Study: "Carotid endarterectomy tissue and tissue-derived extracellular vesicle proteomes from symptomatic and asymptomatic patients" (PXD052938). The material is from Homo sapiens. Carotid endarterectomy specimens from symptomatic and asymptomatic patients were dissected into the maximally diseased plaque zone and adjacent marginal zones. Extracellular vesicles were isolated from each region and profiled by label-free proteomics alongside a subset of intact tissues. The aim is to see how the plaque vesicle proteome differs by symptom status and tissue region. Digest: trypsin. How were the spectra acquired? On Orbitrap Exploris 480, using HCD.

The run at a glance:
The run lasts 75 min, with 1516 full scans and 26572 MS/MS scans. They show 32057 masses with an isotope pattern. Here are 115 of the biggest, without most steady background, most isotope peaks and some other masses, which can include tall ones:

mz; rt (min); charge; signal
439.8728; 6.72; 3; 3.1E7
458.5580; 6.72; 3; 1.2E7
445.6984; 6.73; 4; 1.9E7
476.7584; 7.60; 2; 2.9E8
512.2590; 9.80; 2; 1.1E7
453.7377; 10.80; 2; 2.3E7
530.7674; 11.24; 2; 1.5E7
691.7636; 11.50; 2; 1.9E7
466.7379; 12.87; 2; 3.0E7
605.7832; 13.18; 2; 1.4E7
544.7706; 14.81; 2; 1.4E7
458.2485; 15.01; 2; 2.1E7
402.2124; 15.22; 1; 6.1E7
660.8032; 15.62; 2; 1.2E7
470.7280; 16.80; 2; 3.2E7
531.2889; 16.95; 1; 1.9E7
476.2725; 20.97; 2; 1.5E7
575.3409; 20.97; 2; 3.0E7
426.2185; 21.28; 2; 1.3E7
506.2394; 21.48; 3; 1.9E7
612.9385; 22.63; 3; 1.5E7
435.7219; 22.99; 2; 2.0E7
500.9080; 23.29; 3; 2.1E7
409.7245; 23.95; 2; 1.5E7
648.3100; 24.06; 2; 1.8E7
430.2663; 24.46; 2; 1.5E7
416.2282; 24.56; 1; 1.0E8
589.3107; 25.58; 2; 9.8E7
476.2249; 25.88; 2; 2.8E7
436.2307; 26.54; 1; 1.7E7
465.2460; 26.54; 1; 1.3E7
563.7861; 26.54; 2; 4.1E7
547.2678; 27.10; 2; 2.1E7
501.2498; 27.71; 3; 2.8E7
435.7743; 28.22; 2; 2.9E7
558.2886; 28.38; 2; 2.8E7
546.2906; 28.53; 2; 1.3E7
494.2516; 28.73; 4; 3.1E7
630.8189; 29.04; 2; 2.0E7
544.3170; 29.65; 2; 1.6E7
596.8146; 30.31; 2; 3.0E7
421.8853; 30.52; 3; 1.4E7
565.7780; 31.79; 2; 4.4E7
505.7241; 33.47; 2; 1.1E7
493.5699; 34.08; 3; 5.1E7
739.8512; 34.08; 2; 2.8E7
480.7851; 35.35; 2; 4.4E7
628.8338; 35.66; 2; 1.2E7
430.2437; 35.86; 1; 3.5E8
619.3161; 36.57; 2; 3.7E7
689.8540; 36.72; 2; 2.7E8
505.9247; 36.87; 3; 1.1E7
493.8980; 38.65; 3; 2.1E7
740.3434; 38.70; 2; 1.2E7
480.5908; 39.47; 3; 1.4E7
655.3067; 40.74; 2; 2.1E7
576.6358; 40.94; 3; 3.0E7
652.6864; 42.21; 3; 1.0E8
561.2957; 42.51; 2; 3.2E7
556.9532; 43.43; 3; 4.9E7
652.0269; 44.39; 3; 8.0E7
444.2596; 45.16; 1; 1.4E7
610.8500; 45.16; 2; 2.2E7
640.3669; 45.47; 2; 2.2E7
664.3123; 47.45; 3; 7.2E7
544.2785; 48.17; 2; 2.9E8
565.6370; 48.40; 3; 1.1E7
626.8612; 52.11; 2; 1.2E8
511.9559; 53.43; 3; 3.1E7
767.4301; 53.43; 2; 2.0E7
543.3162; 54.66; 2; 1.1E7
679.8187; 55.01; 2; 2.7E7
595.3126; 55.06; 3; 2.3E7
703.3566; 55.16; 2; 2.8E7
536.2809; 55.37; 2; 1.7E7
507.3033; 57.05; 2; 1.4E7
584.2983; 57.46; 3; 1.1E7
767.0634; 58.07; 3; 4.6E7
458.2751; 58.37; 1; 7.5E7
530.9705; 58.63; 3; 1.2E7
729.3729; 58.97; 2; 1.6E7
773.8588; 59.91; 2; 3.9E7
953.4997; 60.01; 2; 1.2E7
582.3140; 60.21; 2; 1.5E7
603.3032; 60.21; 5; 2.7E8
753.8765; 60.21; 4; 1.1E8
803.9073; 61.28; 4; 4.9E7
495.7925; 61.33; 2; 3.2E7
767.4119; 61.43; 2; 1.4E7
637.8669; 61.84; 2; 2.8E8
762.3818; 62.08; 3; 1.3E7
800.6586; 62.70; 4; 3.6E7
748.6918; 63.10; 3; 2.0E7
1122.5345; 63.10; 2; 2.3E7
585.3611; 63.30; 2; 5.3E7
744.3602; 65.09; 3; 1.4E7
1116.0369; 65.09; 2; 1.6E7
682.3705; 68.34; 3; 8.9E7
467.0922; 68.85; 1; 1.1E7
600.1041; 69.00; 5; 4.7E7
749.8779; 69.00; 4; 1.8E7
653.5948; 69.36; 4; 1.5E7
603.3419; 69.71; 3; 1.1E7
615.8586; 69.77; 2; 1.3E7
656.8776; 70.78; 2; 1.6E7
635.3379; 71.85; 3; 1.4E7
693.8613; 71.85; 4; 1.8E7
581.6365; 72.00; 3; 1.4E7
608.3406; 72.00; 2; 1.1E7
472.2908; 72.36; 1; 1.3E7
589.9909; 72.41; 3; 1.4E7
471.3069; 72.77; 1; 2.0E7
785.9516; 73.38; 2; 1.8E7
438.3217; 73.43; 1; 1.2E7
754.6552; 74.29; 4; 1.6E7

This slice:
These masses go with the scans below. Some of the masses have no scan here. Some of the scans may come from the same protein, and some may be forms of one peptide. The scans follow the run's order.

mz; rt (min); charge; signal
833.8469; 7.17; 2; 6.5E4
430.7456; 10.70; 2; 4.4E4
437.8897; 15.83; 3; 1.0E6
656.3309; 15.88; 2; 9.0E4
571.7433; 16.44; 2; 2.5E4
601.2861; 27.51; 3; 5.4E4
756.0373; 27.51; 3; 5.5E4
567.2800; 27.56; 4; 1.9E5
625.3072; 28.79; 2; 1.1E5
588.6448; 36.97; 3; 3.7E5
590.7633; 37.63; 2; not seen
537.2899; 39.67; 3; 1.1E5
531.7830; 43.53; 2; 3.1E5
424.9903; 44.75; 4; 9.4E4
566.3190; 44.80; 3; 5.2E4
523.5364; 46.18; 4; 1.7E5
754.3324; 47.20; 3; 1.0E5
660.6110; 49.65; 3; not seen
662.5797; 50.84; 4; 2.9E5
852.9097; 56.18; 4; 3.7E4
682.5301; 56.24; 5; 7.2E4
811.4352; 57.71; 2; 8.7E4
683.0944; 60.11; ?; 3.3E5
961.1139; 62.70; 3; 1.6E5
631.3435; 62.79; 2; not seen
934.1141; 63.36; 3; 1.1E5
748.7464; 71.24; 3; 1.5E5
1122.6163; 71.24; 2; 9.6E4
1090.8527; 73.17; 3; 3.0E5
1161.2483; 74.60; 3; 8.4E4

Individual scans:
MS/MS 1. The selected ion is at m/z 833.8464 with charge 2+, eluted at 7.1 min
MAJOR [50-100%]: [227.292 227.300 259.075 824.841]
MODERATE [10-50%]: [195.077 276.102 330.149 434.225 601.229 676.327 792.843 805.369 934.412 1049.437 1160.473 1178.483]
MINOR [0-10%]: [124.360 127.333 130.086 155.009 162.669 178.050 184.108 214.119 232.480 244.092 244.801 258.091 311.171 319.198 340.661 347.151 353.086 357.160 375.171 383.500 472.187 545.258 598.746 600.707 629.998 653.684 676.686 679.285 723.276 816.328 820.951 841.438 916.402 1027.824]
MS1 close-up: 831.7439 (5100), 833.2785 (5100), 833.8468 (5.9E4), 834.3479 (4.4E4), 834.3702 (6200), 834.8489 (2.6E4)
Peptide: QM[+15.9949]VNEDEENQDTAK - very strong, 99%
Assignments: 824.841 parent-H2O++ | 259.075 b2-NH3 | 1049.437 y9 | 276.102 b2 | 934.412 y8 | 1178.483 y10 | 676.327 y6 | 434.225 y4 | 601.229 b5-NH3 | 805.369 y7 | 1160.473 y10-H2O | 472.187 b4-NH3 | 244.092 internal NE | 375.171 b3 | 214.119 internal VN | 319.198 y3 | 916.402 y8-H2O | 357.160 b3-H2O | 258.091 b2-H2O | 311.171 b3-CH4SO | 545.258 y5-NH3 | 130.086 y1-NH3

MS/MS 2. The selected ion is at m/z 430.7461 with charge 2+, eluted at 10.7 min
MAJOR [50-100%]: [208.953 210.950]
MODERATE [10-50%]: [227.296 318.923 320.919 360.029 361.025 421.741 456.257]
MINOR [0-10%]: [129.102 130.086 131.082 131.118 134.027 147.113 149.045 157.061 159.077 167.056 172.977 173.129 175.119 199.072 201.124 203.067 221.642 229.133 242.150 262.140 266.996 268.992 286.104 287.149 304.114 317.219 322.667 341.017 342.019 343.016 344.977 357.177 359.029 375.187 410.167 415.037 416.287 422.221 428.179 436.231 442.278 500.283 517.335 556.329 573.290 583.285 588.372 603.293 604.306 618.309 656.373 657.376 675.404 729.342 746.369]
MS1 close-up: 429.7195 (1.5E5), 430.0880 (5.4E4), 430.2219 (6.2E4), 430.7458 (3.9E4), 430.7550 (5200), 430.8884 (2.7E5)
Peptide: QGSATVGLK - strong, 90%
Assignments: 421.741 parent-H2O++ | 147.113 y1 | 517.335 y5 | 317.219 y3 | 129.102 y1-H2O | 675.404 y7 | 588.372 y6 | 130.086 y1-NH3 | 428.179 b5-NH3 | 583.285 b7-H2O | 416.287 y4

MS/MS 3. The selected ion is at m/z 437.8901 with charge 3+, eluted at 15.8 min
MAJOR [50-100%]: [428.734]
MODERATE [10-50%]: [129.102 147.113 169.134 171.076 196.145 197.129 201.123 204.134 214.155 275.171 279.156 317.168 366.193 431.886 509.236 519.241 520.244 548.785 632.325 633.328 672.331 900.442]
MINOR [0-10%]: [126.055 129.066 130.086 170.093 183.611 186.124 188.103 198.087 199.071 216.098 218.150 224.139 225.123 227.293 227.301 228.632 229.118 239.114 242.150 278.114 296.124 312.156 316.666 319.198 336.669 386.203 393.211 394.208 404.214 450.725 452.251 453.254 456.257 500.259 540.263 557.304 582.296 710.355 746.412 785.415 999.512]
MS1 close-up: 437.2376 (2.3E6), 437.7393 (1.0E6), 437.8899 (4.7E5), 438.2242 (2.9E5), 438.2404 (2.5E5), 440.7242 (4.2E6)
Peptide: QSPVDIDTHTAK - very strong, 99%
Assignments: 366.193 y10+++ | 672.331 y6 | 900.442 y8 | 129.102 y1-H2O | 509.236 b5-H2O | 431.886 parent-H2O+++ | 279.156 y5++ | 201.123 y2-NH3 | 147.113 y1 | 548.785 y10++ | 450.725 y8++ | 312.156 internal PVD | 557.304 y5 | 188.103 a2 | 198.087 b2-H2O | 393.211 y7++ | 319.198 y3 | 130.086 y1-NH3 | 500.259 y9++ | 394.208 b4-H2O | 216.098 b2 | 999.512 y9 | 199.071 b2-NH3 | 785.415 y7 | 456.257 y4 | 336.669 y6++ | 296.124 b3-NH3 | 228.632 y4++ | 540.263 internal PVDID | 218.150 y2
Apparently also in the isolation window: QILDEAGK [z=2] - 204.134 y2 | 242.150 b2 | 275.171 y3 | 404.214 y4 | 519.241 y5 | 632.325 y6

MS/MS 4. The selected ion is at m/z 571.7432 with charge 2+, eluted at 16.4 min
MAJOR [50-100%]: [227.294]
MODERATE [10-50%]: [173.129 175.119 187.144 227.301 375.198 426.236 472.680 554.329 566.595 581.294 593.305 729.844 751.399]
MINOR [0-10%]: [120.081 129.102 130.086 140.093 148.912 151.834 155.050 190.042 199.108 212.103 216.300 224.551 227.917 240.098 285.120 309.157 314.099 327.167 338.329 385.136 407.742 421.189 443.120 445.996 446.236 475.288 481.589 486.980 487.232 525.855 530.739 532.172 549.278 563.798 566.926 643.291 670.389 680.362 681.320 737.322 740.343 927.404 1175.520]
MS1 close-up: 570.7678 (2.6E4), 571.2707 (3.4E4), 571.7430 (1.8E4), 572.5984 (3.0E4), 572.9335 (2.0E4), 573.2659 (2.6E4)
Peptide: ESDAM[+15.9949]FAAER - strong, 90%
Assignments: 593.305 y5 | 375.198 y3 | 175.119 y1 | 446.236 y4 | 532.172 b5-H2O | 740.343 y6 | 385.136 b4-H2O | 120.081 imm. F | 314.099 b3-H2O

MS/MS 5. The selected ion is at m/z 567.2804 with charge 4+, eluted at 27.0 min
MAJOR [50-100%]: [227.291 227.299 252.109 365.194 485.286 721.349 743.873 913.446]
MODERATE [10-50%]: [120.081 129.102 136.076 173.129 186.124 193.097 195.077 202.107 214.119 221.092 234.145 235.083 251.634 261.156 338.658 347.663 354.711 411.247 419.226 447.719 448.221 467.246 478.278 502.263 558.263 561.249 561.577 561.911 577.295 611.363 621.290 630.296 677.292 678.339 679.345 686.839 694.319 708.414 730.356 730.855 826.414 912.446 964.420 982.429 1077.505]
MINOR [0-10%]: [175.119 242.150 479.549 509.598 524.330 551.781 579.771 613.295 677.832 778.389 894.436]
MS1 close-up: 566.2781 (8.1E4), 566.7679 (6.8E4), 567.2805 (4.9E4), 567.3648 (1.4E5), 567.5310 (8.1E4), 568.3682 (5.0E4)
Peptide: NHILPPM[+15.9949]DHSTISLQM[+15.9949]GTNK - very strong, 99%
Assignments: 252.109 b2 | 365.194 b3 | 721.349 b13-H2O++ | 478.278 b4 | 419.226 y4 | 677.292 y6-NH3 | 730.855 b13++ 13C | 730.356 b13++ | 630.296 b11++ | 694.319 y6 | 129.102 y1-H2O | 686.839 b12++ | 338.658 y6-H2O++ | 261.156 y2 | 235.083 b2-NH3 | 502.263 y5-CH4SO | 347.663 y6++ | 621.290 b11-H2O++ | 447.719 y8++ | 579.771 b10++ | 677.832 b12-H2O++ | 894.436 y8 | 778.389 b14-NH3++

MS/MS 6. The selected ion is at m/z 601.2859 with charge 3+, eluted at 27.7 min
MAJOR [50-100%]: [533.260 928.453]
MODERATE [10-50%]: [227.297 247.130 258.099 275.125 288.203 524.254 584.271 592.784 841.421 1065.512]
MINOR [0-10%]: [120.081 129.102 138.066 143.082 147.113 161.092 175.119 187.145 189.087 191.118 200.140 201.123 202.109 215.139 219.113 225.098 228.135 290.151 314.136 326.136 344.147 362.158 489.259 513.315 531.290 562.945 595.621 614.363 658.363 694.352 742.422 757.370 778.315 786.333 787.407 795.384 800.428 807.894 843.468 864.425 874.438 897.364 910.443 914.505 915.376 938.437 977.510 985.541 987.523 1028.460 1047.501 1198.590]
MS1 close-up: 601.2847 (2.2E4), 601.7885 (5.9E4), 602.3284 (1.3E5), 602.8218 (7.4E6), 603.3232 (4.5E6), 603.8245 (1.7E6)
Peptide: KC[+57.0215]STSPLLEAC[+47.9847]EFLR - very weak, 35%
Assignments: 288.203 y2 | 175.119 y1 | 915.376 y7 | 120.081 imm. F | 897.364 y7-H2O | 757.370 y13++ | 595.621 parent-NH3+++ | 1028.460 y8 | 786.333 y6

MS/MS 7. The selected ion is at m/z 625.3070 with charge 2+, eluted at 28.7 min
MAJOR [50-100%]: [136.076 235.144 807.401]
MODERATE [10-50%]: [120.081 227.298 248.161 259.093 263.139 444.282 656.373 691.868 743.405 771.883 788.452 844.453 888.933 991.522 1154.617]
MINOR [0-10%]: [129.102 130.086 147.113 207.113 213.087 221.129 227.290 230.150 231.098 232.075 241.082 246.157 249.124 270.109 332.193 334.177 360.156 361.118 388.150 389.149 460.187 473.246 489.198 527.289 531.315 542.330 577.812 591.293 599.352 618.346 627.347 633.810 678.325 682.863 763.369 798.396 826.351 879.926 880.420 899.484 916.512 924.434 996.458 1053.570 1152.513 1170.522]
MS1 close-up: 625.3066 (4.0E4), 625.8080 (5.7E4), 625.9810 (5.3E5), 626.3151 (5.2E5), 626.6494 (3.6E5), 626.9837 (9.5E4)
Peptide: EEFTSGGPLGQK - very strong, 99%
Assignments: 743.405 y8 | 120.081 imm. F | 844.453 y9 | 656.373 y7 | 991.522 y10 | 259.093 b2 | 147.113 y1 | 231.098 a2 | 129.102 y1-H2O | 332.193 y3 | 542.330 y5 | 130.086 y1-NH3 | 241.082 b2-H2O | 489.198 b4-H2O | 599.352 y6 | 388.150 b3-H2O

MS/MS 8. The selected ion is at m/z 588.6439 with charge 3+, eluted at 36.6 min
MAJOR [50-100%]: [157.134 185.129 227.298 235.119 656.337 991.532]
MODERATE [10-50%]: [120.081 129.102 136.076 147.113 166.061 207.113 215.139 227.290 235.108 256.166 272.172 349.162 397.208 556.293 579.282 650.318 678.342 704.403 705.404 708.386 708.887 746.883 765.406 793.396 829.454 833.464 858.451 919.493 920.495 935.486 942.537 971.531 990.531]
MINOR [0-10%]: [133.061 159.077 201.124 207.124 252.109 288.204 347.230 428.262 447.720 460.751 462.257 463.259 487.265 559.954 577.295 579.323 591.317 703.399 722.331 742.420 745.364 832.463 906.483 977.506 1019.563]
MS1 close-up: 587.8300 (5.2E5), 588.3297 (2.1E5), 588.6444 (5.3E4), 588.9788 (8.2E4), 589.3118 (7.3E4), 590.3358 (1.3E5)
Peptide: PHNPADILLHPTGEPR - strong, 90%
Assignments: 235.119 b2 | 656.337 y6 | 272.172 y2 | 708.887 y13++ 13C | 708.386 y13++ | 765.406 y14++ | 793.396 y7 | 971.531 b9 | 397.208 internal PADI | 746.883 b14++ | 556.293 y15+++ | 349.162 b3 | 858.451 b8 | 906.483 y8 | 1019.563 y9 | 207.124 a2 | 745.364 b7

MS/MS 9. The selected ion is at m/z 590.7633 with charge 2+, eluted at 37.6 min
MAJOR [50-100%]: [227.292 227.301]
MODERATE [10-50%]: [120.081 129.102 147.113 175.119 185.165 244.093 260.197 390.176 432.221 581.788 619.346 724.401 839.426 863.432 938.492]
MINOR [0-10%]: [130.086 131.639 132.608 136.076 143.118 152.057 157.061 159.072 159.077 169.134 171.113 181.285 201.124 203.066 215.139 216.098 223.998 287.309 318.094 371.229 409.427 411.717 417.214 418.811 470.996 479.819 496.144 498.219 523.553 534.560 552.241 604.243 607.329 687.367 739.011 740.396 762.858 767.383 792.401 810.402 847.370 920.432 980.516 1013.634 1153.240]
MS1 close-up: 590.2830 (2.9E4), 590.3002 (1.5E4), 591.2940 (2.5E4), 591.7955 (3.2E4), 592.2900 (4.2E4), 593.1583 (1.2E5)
Peptide: SDDPM[+15.9949]PFDIK - very strong, 99%
Assignments: 120.081 imm. F | 619.346 y5 | 432.221 y7++ | 129.102 y1-H2O | 260.197 y2 | 863.432 y7 | 147.113 y1 | 130.086 y1-NH3 | 203.066 b2 | 318.094 b3

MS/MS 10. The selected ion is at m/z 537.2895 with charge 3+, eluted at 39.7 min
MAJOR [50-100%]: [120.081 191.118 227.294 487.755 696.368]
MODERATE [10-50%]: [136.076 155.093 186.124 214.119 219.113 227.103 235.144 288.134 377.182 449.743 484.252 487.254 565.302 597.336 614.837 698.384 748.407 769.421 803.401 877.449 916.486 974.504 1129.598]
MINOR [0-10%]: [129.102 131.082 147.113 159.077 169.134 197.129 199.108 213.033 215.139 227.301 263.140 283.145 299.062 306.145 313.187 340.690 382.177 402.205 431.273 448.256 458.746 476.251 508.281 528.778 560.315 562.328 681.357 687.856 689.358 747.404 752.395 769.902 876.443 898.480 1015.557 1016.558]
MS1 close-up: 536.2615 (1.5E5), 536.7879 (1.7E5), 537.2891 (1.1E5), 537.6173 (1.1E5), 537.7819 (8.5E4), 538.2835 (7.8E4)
Peptide: no peptide assigned

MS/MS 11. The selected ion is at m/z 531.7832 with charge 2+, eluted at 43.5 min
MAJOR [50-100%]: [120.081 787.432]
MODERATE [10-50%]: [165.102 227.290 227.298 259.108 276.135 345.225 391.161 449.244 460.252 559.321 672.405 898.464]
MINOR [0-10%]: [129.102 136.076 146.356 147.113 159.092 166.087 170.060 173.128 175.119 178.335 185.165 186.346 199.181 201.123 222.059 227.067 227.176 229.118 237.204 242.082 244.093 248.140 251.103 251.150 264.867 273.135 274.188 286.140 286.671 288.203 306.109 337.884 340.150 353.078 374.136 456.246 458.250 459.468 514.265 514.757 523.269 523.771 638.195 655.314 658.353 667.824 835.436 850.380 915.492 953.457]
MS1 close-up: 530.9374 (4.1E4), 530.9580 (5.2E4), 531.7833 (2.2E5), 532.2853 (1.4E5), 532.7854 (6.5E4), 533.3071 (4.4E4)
Peptide: FQDLVDAVR - very strong, 99%
Assignments: 787.432 y7 | 120.081 imm. F | 559.321 y5 | 460.252 y4 | 672.405 y6 | 276.135 b2 | 391.161 b3 | 898.464 y8-NH3 | 345.225 y3 | 259.108 b2-NH3 | 449.244 y8-H2O++ | 175.119 y1 | 915.492 y8 | 244.093 internal QD | 523.771 parent-NH3++ 13C | 374.136 b3-NH3 | 523.269 parent-NH3++ | 229.118 internal DL | 248.140 a2 | 274.188 y2 | 286.140 internal VDA | 456.246 internal QDLV | 458.250 y8++ | 201.123 internal DL-CO

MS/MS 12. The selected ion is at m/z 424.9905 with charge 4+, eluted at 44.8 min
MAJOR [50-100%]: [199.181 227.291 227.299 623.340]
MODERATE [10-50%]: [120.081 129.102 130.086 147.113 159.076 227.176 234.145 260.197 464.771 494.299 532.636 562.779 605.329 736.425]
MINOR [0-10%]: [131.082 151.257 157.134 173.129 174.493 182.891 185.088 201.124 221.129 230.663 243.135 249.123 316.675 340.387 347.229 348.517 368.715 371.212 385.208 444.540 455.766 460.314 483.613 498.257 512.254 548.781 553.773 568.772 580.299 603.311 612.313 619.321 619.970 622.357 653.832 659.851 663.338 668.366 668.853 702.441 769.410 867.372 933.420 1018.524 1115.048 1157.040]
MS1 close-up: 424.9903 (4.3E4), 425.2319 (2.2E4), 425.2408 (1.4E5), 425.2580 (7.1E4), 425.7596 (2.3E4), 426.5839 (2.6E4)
Peptide: TFNIRHPEELSLLK - very strong, 99%
Assignments: 147.113 y1 | 532.636 y13+++ | 120.081 imm. F | 260.197 y2 | 562.779 b9++ | 129.102 y1-H2O | 130.086 y1-NH3 | 464.771 y8++ | 498.257 b8++ | 460.314 y4 | 483.613 y12+++ | 653.832 b11-H2O++ | 553.773 b9-H2O++ | 619.321 b10++ | 249.123 b2 | 769.410 b6 | 455.766 y8-H2O++ | 221.129 a2 | 702.441 y6 | 230.663 y4++ | 385.208 b6++

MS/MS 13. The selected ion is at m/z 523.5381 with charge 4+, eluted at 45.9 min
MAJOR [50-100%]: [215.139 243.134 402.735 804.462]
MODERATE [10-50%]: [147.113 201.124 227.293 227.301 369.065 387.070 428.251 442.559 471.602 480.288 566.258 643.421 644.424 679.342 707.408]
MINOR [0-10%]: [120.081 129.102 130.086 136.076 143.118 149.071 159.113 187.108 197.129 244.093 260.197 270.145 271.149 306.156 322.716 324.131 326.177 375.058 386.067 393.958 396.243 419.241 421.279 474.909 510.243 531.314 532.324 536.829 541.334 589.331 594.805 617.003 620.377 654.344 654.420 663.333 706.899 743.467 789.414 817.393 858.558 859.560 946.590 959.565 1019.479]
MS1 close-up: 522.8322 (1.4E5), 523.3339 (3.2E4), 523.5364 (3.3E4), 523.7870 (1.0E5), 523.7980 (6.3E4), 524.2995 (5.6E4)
Peptide: LEGHELPNELPAHLLPPSK - very strong, 99%
Assignments: 215.139 a2 | 243.134 b2 | 428.251 y4 | 480.288 y9++ | 679.342 b6 | 471.602 y13+++ | 147.113 y1 | 566.258 b5 | 959.565 y9 | 396.243 y7++ | 532.324 internal PAHLL | 654.420 y6 | 129.102 y1-H2O | 706.899 y13++ | 1019.479 b9 | 617.003 y17+++ | 536.829 y10++ | 306.156 internal PAH | 510.243 b9++ | 130.086 y1-NH3 | 541.334 y5 | 419.241 internal LPAH | 421.279 internal LLPP | 324.131 internal EGH

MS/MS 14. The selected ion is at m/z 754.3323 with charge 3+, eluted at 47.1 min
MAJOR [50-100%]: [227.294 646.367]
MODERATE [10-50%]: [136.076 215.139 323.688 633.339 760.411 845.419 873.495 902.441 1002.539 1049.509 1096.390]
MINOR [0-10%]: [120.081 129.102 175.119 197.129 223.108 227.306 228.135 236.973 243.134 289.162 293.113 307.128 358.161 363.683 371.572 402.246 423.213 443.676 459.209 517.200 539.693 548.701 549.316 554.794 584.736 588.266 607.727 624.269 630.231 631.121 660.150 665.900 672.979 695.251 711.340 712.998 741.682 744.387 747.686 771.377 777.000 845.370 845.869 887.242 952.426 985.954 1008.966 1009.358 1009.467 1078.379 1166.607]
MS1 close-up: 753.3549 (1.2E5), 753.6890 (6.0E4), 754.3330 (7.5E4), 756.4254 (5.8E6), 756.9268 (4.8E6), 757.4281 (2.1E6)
Peptide: YESHESM[+15.9949]ESYELNPFINR - very strong, 99%
Assignments: 646.367 y5 | 760.411 y6 | 136.076 imm. Y | 323.688 y5++ | 873.495 y7 | 1002.539 y8 | 1096.390 b9 | 289.162 y2 | 539.693 b9-H2O++ | 630.231 b10++ | 1078.379 b9-H2O | 175.119 y1 | 548.701 b9++ | 549.316 y4 | 293.113 b2 | 402.246 y3 | 120.081 imm. F | 517.200 b4 | 1009.358 b8

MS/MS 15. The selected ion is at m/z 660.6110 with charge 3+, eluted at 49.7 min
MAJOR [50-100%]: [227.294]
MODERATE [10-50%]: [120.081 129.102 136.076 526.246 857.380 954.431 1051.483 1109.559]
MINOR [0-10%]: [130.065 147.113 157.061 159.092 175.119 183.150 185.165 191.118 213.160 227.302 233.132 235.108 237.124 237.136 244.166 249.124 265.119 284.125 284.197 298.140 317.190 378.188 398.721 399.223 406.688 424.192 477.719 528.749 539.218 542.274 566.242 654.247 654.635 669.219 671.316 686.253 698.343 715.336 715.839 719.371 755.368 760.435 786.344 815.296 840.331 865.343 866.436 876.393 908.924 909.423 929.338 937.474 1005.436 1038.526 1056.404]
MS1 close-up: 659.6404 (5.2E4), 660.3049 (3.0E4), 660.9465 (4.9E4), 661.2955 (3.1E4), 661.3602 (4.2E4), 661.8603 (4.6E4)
Peptide: M[+15.9949]LYDM[+15.9949]ENPPADEYFGR - very strong, 99%
Assignments: 954.431 y8 | 526.246 y9++ | 136.076 imm. Y | 120.081 imm. F | 1051.483 y9 | 857.380 y7 | 233.132 a2 | 477.719 y8++ | 786.344 y6 | 815.296 b6 | 539.218 b4 | 671.316 y5 | 929.338 b7 | 686.253 b5 | 175.119 y1 | 424.192 b3 | 542.274 y4 | 284.125 internal PAD | 865.343 b7-CH4SO
Apparently also in the isolation window: VLATAFDTTLGGR [z=2] - 213.160 b2 | 284.197 b3 | 719.371 y7 | 866.436 y8 | 937.474 y9 | 1038.526 y10 | 1109.559 y11

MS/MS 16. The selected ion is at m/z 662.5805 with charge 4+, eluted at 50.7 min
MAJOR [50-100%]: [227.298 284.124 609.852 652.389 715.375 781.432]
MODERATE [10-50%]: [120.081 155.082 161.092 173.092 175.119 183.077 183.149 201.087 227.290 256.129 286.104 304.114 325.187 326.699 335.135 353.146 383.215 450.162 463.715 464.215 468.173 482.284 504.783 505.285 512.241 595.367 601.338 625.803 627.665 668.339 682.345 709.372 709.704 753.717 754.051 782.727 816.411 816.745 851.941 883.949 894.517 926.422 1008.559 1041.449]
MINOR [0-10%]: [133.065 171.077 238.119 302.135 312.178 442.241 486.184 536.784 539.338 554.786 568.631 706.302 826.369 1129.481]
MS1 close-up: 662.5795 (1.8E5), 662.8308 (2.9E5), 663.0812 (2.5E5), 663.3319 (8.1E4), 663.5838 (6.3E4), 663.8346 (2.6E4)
Peptide: EATSDPSRTPEEEPLNLEGLVAHR - very strong, 99%
Assignments: 652.389 y6 | 715.375 y19+++ | 781.432 y7 | 609.852 y11++ | 284.124 b3-H2O | 173.092 a2 | 482.284 y4 | 383.215 y3 | 1008.559 y9 | 894.517 y8 | 183.077 b2-H2O | 201.087 b2 | 816.745 y22+++ 13C | 754.051 y20+++ 13C | 325.187 internal PLN | 286.104 internal TSD-H2O | 175.119 y1 | 505.285 y9++ 13C | 782.727 y21+++ | 504.783 y9++ | 326.699 y6++ | 753.717 y20+++ | 851.941 y15++ | 304.114 internal TSD | 816.411 y22+++ | 464.215 b9-H2O++ | 668.339 internal PSRTPE | 595.367 y5 | 601.338 y11-NH3++ | 486.184 b5-H2O | 312.178 y2 | 302.135 b3 | 706.302 b13-H2O++ | 442.241 internal PSRT | 826.369 b8-H2O

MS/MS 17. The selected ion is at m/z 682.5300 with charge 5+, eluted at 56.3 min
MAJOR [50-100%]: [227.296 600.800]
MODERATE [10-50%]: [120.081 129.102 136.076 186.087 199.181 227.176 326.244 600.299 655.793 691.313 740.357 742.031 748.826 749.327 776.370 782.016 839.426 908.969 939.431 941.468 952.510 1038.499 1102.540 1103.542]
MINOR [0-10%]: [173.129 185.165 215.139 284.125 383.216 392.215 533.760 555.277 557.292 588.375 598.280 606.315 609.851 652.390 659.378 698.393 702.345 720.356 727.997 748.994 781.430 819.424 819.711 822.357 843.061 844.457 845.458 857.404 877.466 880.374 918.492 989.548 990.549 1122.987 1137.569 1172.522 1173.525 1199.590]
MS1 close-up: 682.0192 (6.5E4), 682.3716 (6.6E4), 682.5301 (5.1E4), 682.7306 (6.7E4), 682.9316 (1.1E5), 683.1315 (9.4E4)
Peptide: FHEFHSPALEDADFDNKPM[+15.9949]VLLVGQYSTGK - strong, 90%
Assignments: 740.357 y7 | 749.327 b13++ 13C | 120.081 imm. F | 129.102 y1-H2O | 748.826 b13++ | 782.016 b20+++ | 326.244 internal VLL | 839.426 y8 | 952.510 y9 | 691.313 b12++ | 655.793 b11++ | 136.076 imm. Y | 748.994 b19+++ | 598.280 b10++ | 555.277 y5 | 533.760 b9++ | 392.215 y4 | 1122.987 b19++ | 857.404 b22+++ | 1172.522 b20++ | 822.357 b14++ | 819.711 b21+++

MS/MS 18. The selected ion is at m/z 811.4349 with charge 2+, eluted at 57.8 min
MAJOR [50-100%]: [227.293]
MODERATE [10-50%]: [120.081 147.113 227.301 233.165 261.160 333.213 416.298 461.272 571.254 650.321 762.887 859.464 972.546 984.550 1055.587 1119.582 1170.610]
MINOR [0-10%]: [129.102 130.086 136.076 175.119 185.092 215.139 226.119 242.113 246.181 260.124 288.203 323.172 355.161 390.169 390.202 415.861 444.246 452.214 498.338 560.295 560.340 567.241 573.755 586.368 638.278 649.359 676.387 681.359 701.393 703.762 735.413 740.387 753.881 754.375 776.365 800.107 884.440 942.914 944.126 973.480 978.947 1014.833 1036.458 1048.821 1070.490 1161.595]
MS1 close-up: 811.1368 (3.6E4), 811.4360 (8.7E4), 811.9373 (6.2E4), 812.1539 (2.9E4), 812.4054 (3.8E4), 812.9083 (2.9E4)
Peptide: LFLEM[+15.9949]IGNQVQSVK - very strong, 99%
Assignments: 859.464 y8 | 120.081 imm. F | 261.160 b2 | 972.546 y9 | 233.165 a2 | 1055.587 y10-CH4SO | 1119.582 y10 | 147.113 y1 | 333.213 y3 | 650.321 b5 | 461.272 y4 | 560.340 y5 | 681.359 y12++ | 130.086 y1-NH3 | 246.181 y2 | 560.295 y10++ | 129.102 y1-H2O | 444.246 y4-NH3 | 649.359 y12-CH4SO++ | 390.169 internal LEM[+15.9949] | 1161.595 b10 | 390.202 internal FLE

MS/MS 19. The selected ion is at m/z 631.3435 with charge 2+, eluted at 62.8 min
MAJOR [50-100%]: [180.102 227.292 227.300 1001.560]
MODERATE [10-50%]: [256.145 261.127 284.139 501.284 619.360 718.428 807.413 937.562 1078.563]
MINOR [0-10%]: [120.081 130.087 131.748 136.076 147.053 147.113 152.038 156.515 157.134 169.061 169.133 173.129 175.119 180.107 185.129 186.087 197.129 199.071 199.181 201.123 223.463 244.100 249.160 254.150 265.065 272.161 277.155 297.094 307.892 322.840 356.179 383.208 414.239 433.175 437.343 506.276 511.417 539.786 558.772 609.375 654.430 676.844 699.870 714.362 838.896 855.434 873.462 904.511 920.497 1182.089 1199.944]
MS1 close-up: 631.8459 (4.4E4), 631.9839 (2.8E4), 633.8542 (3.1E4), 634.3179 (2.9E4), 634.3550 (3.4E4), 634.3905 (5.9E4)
Peptide: LM[+15.9949]PWVLAM[+15.9949]IR - very strong, 99%
Assignments: 1001.560 y8 | 937.562 y8-CH4SO | 501.284 y8++ | 718.428 y6 | 261.127 b2 | 619.360 y5 | 904.511 y7 | 175.119 y1 | 383.208 internal PWV | 197.129 b2-CH4SO | 506.276 y4 | 654.430 y6-CH4SO | 714.362 internal PWVLAM[+15.9949]

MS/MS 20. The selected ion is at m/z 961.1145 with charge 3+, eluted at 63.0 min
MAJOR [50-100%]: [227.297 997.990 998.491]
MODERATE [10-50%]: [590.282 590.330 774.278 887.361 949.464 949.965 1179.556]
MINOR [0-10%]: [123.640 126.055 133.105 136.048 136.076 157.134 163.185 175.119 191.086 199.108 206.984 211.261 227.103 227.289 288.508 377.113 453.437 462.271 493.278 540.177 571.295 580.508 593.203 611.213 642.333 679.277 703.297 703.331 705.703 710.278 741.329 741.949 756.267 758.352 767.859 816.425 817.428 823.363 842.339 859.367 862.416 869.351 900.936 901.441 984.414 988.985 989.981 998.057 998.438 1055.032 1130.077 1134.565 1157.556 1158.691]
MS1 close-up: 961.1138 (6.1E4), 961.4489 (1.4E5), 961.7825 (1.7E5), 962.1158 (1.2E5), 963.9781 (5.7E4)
Peptide: GGM[+15.9949]DYAYIPPPGLQPEPGYGYAPNQGR - very strong, 99%
Assignments: 998.491 y19++ 13C | 997.990 y19++ | 949.965 y18++ 13C | 590.282 y11++ | 1179.556 y11 | 887.361 b8 | 949.464 y18++ | 590.330 internal PPPGLQ | 774.278 b7 | 862.416 y8 | 869.351 b8-H2O | 703.331 y13++ | 571.295 y5 | 859.367 a8 | 462.271 internal PPPGL | 611.213 b6 | 593.203 b6-H2O | 900.936 y17++ | 493.278 internal PPGLQ | 710.278 b7-CH4SO | 540.177 b5 | 642.333 y6 | 377.113 b4 | 756.267 b7-H2O | 988.985 y19-H2O++ | 136.076 imm. Y | 823.363 b8-CH4SO | 984.414 b9 | 758.352 y14-H2O++ | 175.119 y1

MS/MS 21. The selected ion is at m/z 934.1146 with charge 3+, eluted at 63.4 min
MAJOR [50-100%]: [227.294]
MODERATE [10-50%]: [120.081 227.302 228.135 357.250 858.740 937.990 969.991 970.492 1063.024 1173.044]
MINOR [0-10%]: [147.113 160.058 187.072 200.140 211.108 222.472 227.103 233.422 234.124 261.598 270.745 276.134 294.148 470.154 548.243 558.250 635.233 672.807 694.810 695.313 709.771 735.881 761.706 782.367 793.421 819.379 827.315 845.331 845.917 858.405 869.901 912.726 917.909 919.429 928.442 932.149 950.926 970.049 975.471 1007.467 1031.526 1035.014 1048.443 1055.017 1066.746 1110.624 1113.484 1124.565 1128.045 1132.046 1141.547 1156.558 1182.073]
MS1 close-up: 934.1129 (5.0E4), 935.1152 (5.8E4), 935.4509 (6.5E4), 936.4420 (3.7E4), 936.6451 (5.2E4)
Peptide: LNFNGEGEPEELM[+15.9949]VDN[+0.9840]WRPAQPLK - weak, 40%; alternatively LNFNGEGEPEELM[+15.9949]VDNWRPAQ[+0.9840]PLK - very weak, 20%; alternatively LNFN[+0.9840]GEGEPEELM[+15.9949]VDNWRPAQPLK - very weak, 5%
Assignments (first sequence): 970.492 y16++ | 228.135 b2 | 120.081 imm. F | 357.250 y3 | 1156.558 y20++ | 928.442 parent-NH3+++ | 1055.017 y18-NH3++ | 200.140 a2 | 147.113 y1 | 1128.045 y19++ | 1035.014 y17++ | 1110.624 y9 | 211.108 b2-NH3 | 1124.565 y20-CH4SO++

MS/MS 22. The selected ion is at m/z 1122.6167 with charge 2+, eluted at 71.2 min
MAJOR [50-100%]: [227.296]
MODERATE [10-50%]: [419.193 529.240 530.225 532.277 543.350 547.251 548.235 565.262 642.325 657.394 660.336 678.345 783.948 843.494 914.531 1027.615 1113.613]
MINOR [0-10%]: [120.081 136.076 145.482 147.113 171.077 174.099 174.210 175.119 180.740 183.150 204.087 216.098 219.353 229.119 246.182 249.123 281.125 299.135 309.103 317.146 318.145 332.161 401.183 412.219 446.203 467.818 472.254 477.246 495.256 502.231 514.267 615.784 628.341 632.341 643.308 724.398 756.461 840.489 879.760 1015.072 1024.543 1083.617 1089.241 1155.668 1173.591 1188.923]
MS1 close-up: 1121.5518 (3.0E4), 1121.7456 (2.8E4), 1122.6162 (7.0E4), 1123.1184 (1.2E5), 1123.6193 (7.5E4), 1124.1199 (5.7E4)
Peptide: QSTFTLPLSNQLASVNPSLVK - very strong, 98%
Assignments: 660.336 b6-H2O | 657.394 y6 | 543.350 y5 | 783.948 y15++ | 843.494 y8 | 1113.613 parent-H2O++ | 914.531 y9 | 565.262 b5 | 678.345 b6 | 1027.615 y10 | 547.251 b5-H2O | 548.235 b5-NH3 | 412.219 internal PLSN | 317.146 b3 | 756.461 y7 | 120.081 imm. F | 446.203 b4-H2O | 1155.668 y11 | 249.123 internal TF | 246.182 y2 | 216.098 b2 | 299.135 b3-H2O | 840.489 y16++ | 1015.072 y19++ | 147.113 y1

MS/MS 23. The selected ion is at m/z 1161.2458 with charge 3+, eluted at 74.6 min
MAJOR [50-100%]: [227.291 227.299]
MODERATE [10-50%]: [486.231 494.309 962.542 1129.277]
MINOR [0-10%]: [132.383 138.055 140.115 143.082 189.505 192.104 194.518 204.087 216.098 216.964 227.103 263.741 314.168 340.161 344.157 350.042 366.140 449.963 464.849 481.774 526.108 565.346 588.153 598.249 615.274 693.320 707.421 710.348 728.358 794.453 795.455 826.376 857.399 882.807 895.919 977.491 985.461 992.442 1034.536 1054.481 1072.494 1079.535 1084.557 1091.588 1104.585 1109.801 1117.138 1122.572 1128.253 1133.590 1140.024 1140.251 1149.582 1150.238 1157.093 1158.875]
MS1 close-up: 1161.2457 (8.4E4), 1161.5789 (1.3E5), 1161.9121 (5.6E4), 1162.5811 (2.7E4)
Peptide: AASQQEIEQSIETLNM[+15.9949]LM[+15.9949]LDLEPASAAAPLHK - strong, 90%
Assignments: 962.542 y10 | 494.309 y4 | 486.231 b5 | 481.774 y10++ | 615.274 b6 | 728.358 b7 | 985.461 b9 | 1091.588 y11 | 857.399 b8 | 1084.557 y20++ | 565.346 y5 | 598.249 b6-NH3 | 710.348 b7-H2O | 1072.494 b10 | 1054.481 b10-H2O | 340.161 b4-H2O | 794.453 y8 | 143.082 b2 | 977.491 y18++ | 344.157 internal SQQ | 707.421 y7

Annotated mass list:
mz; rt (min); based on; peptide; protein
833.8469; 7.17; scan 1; QM[+15.9949]VNEDEENQDTAK; NEXN
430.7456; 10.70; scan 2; QGSATVGLK; PSMA1
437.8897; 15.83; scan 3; QSPVDIDTHTAK; CA2
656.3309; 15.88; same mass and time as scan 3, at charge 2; QSPVDIDTHTAK; CA2
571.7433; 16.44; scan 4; ESDAM[+15.9949]FAAER; HGS
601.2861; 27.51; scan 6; KC[+57.0215]STSPLLEAC[+47.9847]EFLR (only a guess); LTF, if the peptide is right
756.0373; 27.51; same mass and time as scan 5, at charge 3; NHILPPM[+15.9949]DHSTISLQM[+15.9949]GTNK; CNN2
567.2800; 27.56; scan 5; NHILPPM[+15.9949]DHSTISLQM[+15.9949]GTNK; CNN2
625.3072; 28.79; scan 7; EEFTSGGPLGQK; PAFAH1B1
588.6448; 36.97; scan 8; PHNPADILLHPTGEPR; TNS1
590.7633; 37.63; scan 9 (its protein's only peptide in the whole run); SDDPM[+15.9949]PFDIK; CBR3 (rests on one peptide)
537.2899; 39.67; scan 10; unassigned; -
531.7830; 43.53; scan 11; FQDLVDAVR; THBS1
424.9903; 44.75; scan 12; TFNIRHPEELSLLK; FERMT2
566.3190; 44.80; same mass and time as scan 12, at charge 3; TFNIRHPEELSLLK; FERMT2
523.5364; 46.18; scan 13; LEGHELPNELPAHLLPPSK; EHD3
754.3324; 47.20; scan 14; YESHESM[+15.9949]ESYELNPFINR; MGP
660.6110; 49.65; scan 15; M[+15.9949]LYDM[+15.9949]ENPPADEYFGR; LPP
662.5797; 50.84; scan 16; EATSDPSRTPEEEPLNLEGLVAHR; TNS1
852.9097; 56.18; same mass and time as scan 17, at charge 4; FHEFHSPALEDADFDNKPM[+15.9949]VLLVGQYSTGK; EHD3 (or a close relative)
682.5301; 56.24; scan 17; FHEFHSPALEDADFDNKPM[+15.9949]VLLVGQYSTGK; EHD3 (or a close relative)
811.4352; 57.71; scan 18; LFLEM[+15.9949]IGNQVQSVK; TNFRSF11B
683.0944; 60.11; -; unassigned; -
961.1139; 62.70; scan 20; GGM[+15.9949]DYAYIPPPGLQPEPGYGYAPNQGR; LPP
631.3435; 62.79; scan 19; LM[+15.9949]PWVLAM[+15.9949]IR; GSTT1
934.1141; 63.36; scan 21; LNFNGEGEPEELM[+15.9949]VDN[+0.9840]WRPAQPLK (only a guess); CA2, if the peptide is right
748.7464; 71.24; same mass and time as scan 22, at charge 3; QSTFTLPLSNQLASVNPSLVK; LTBP2
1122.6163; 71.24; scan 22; QSTFTLPLSNQLASVNPSLVK; LTBP2
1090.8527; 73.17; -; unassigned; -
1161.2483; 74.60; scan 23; AASQQEIEQSIETLNM[+15.9949]LM[+15.9949]LDLEPASAAAPLHK; TNS1

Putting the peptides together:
- Scans 8, 16 and 23: 3 peptides of Tensin-1 (TNS1, Q9HBL0). These scans cover residues 824-855, 977-1000 and 1112-1127 of its 1839 residues.
- Scans 13 and 17: 2 peptides of EH domain-containing protein 3 (EHD3, Q9NZN3). These scans cover residues 42-71 and 512-530 of its 535 residues. 1 of the peptides could also come from a close relative.
- Scans 15 and 20: 2 peptides of Lipoma-preferred partner (LPP, Q93052). These scans cover residues 269-295 and 400-415 of its 612 residues.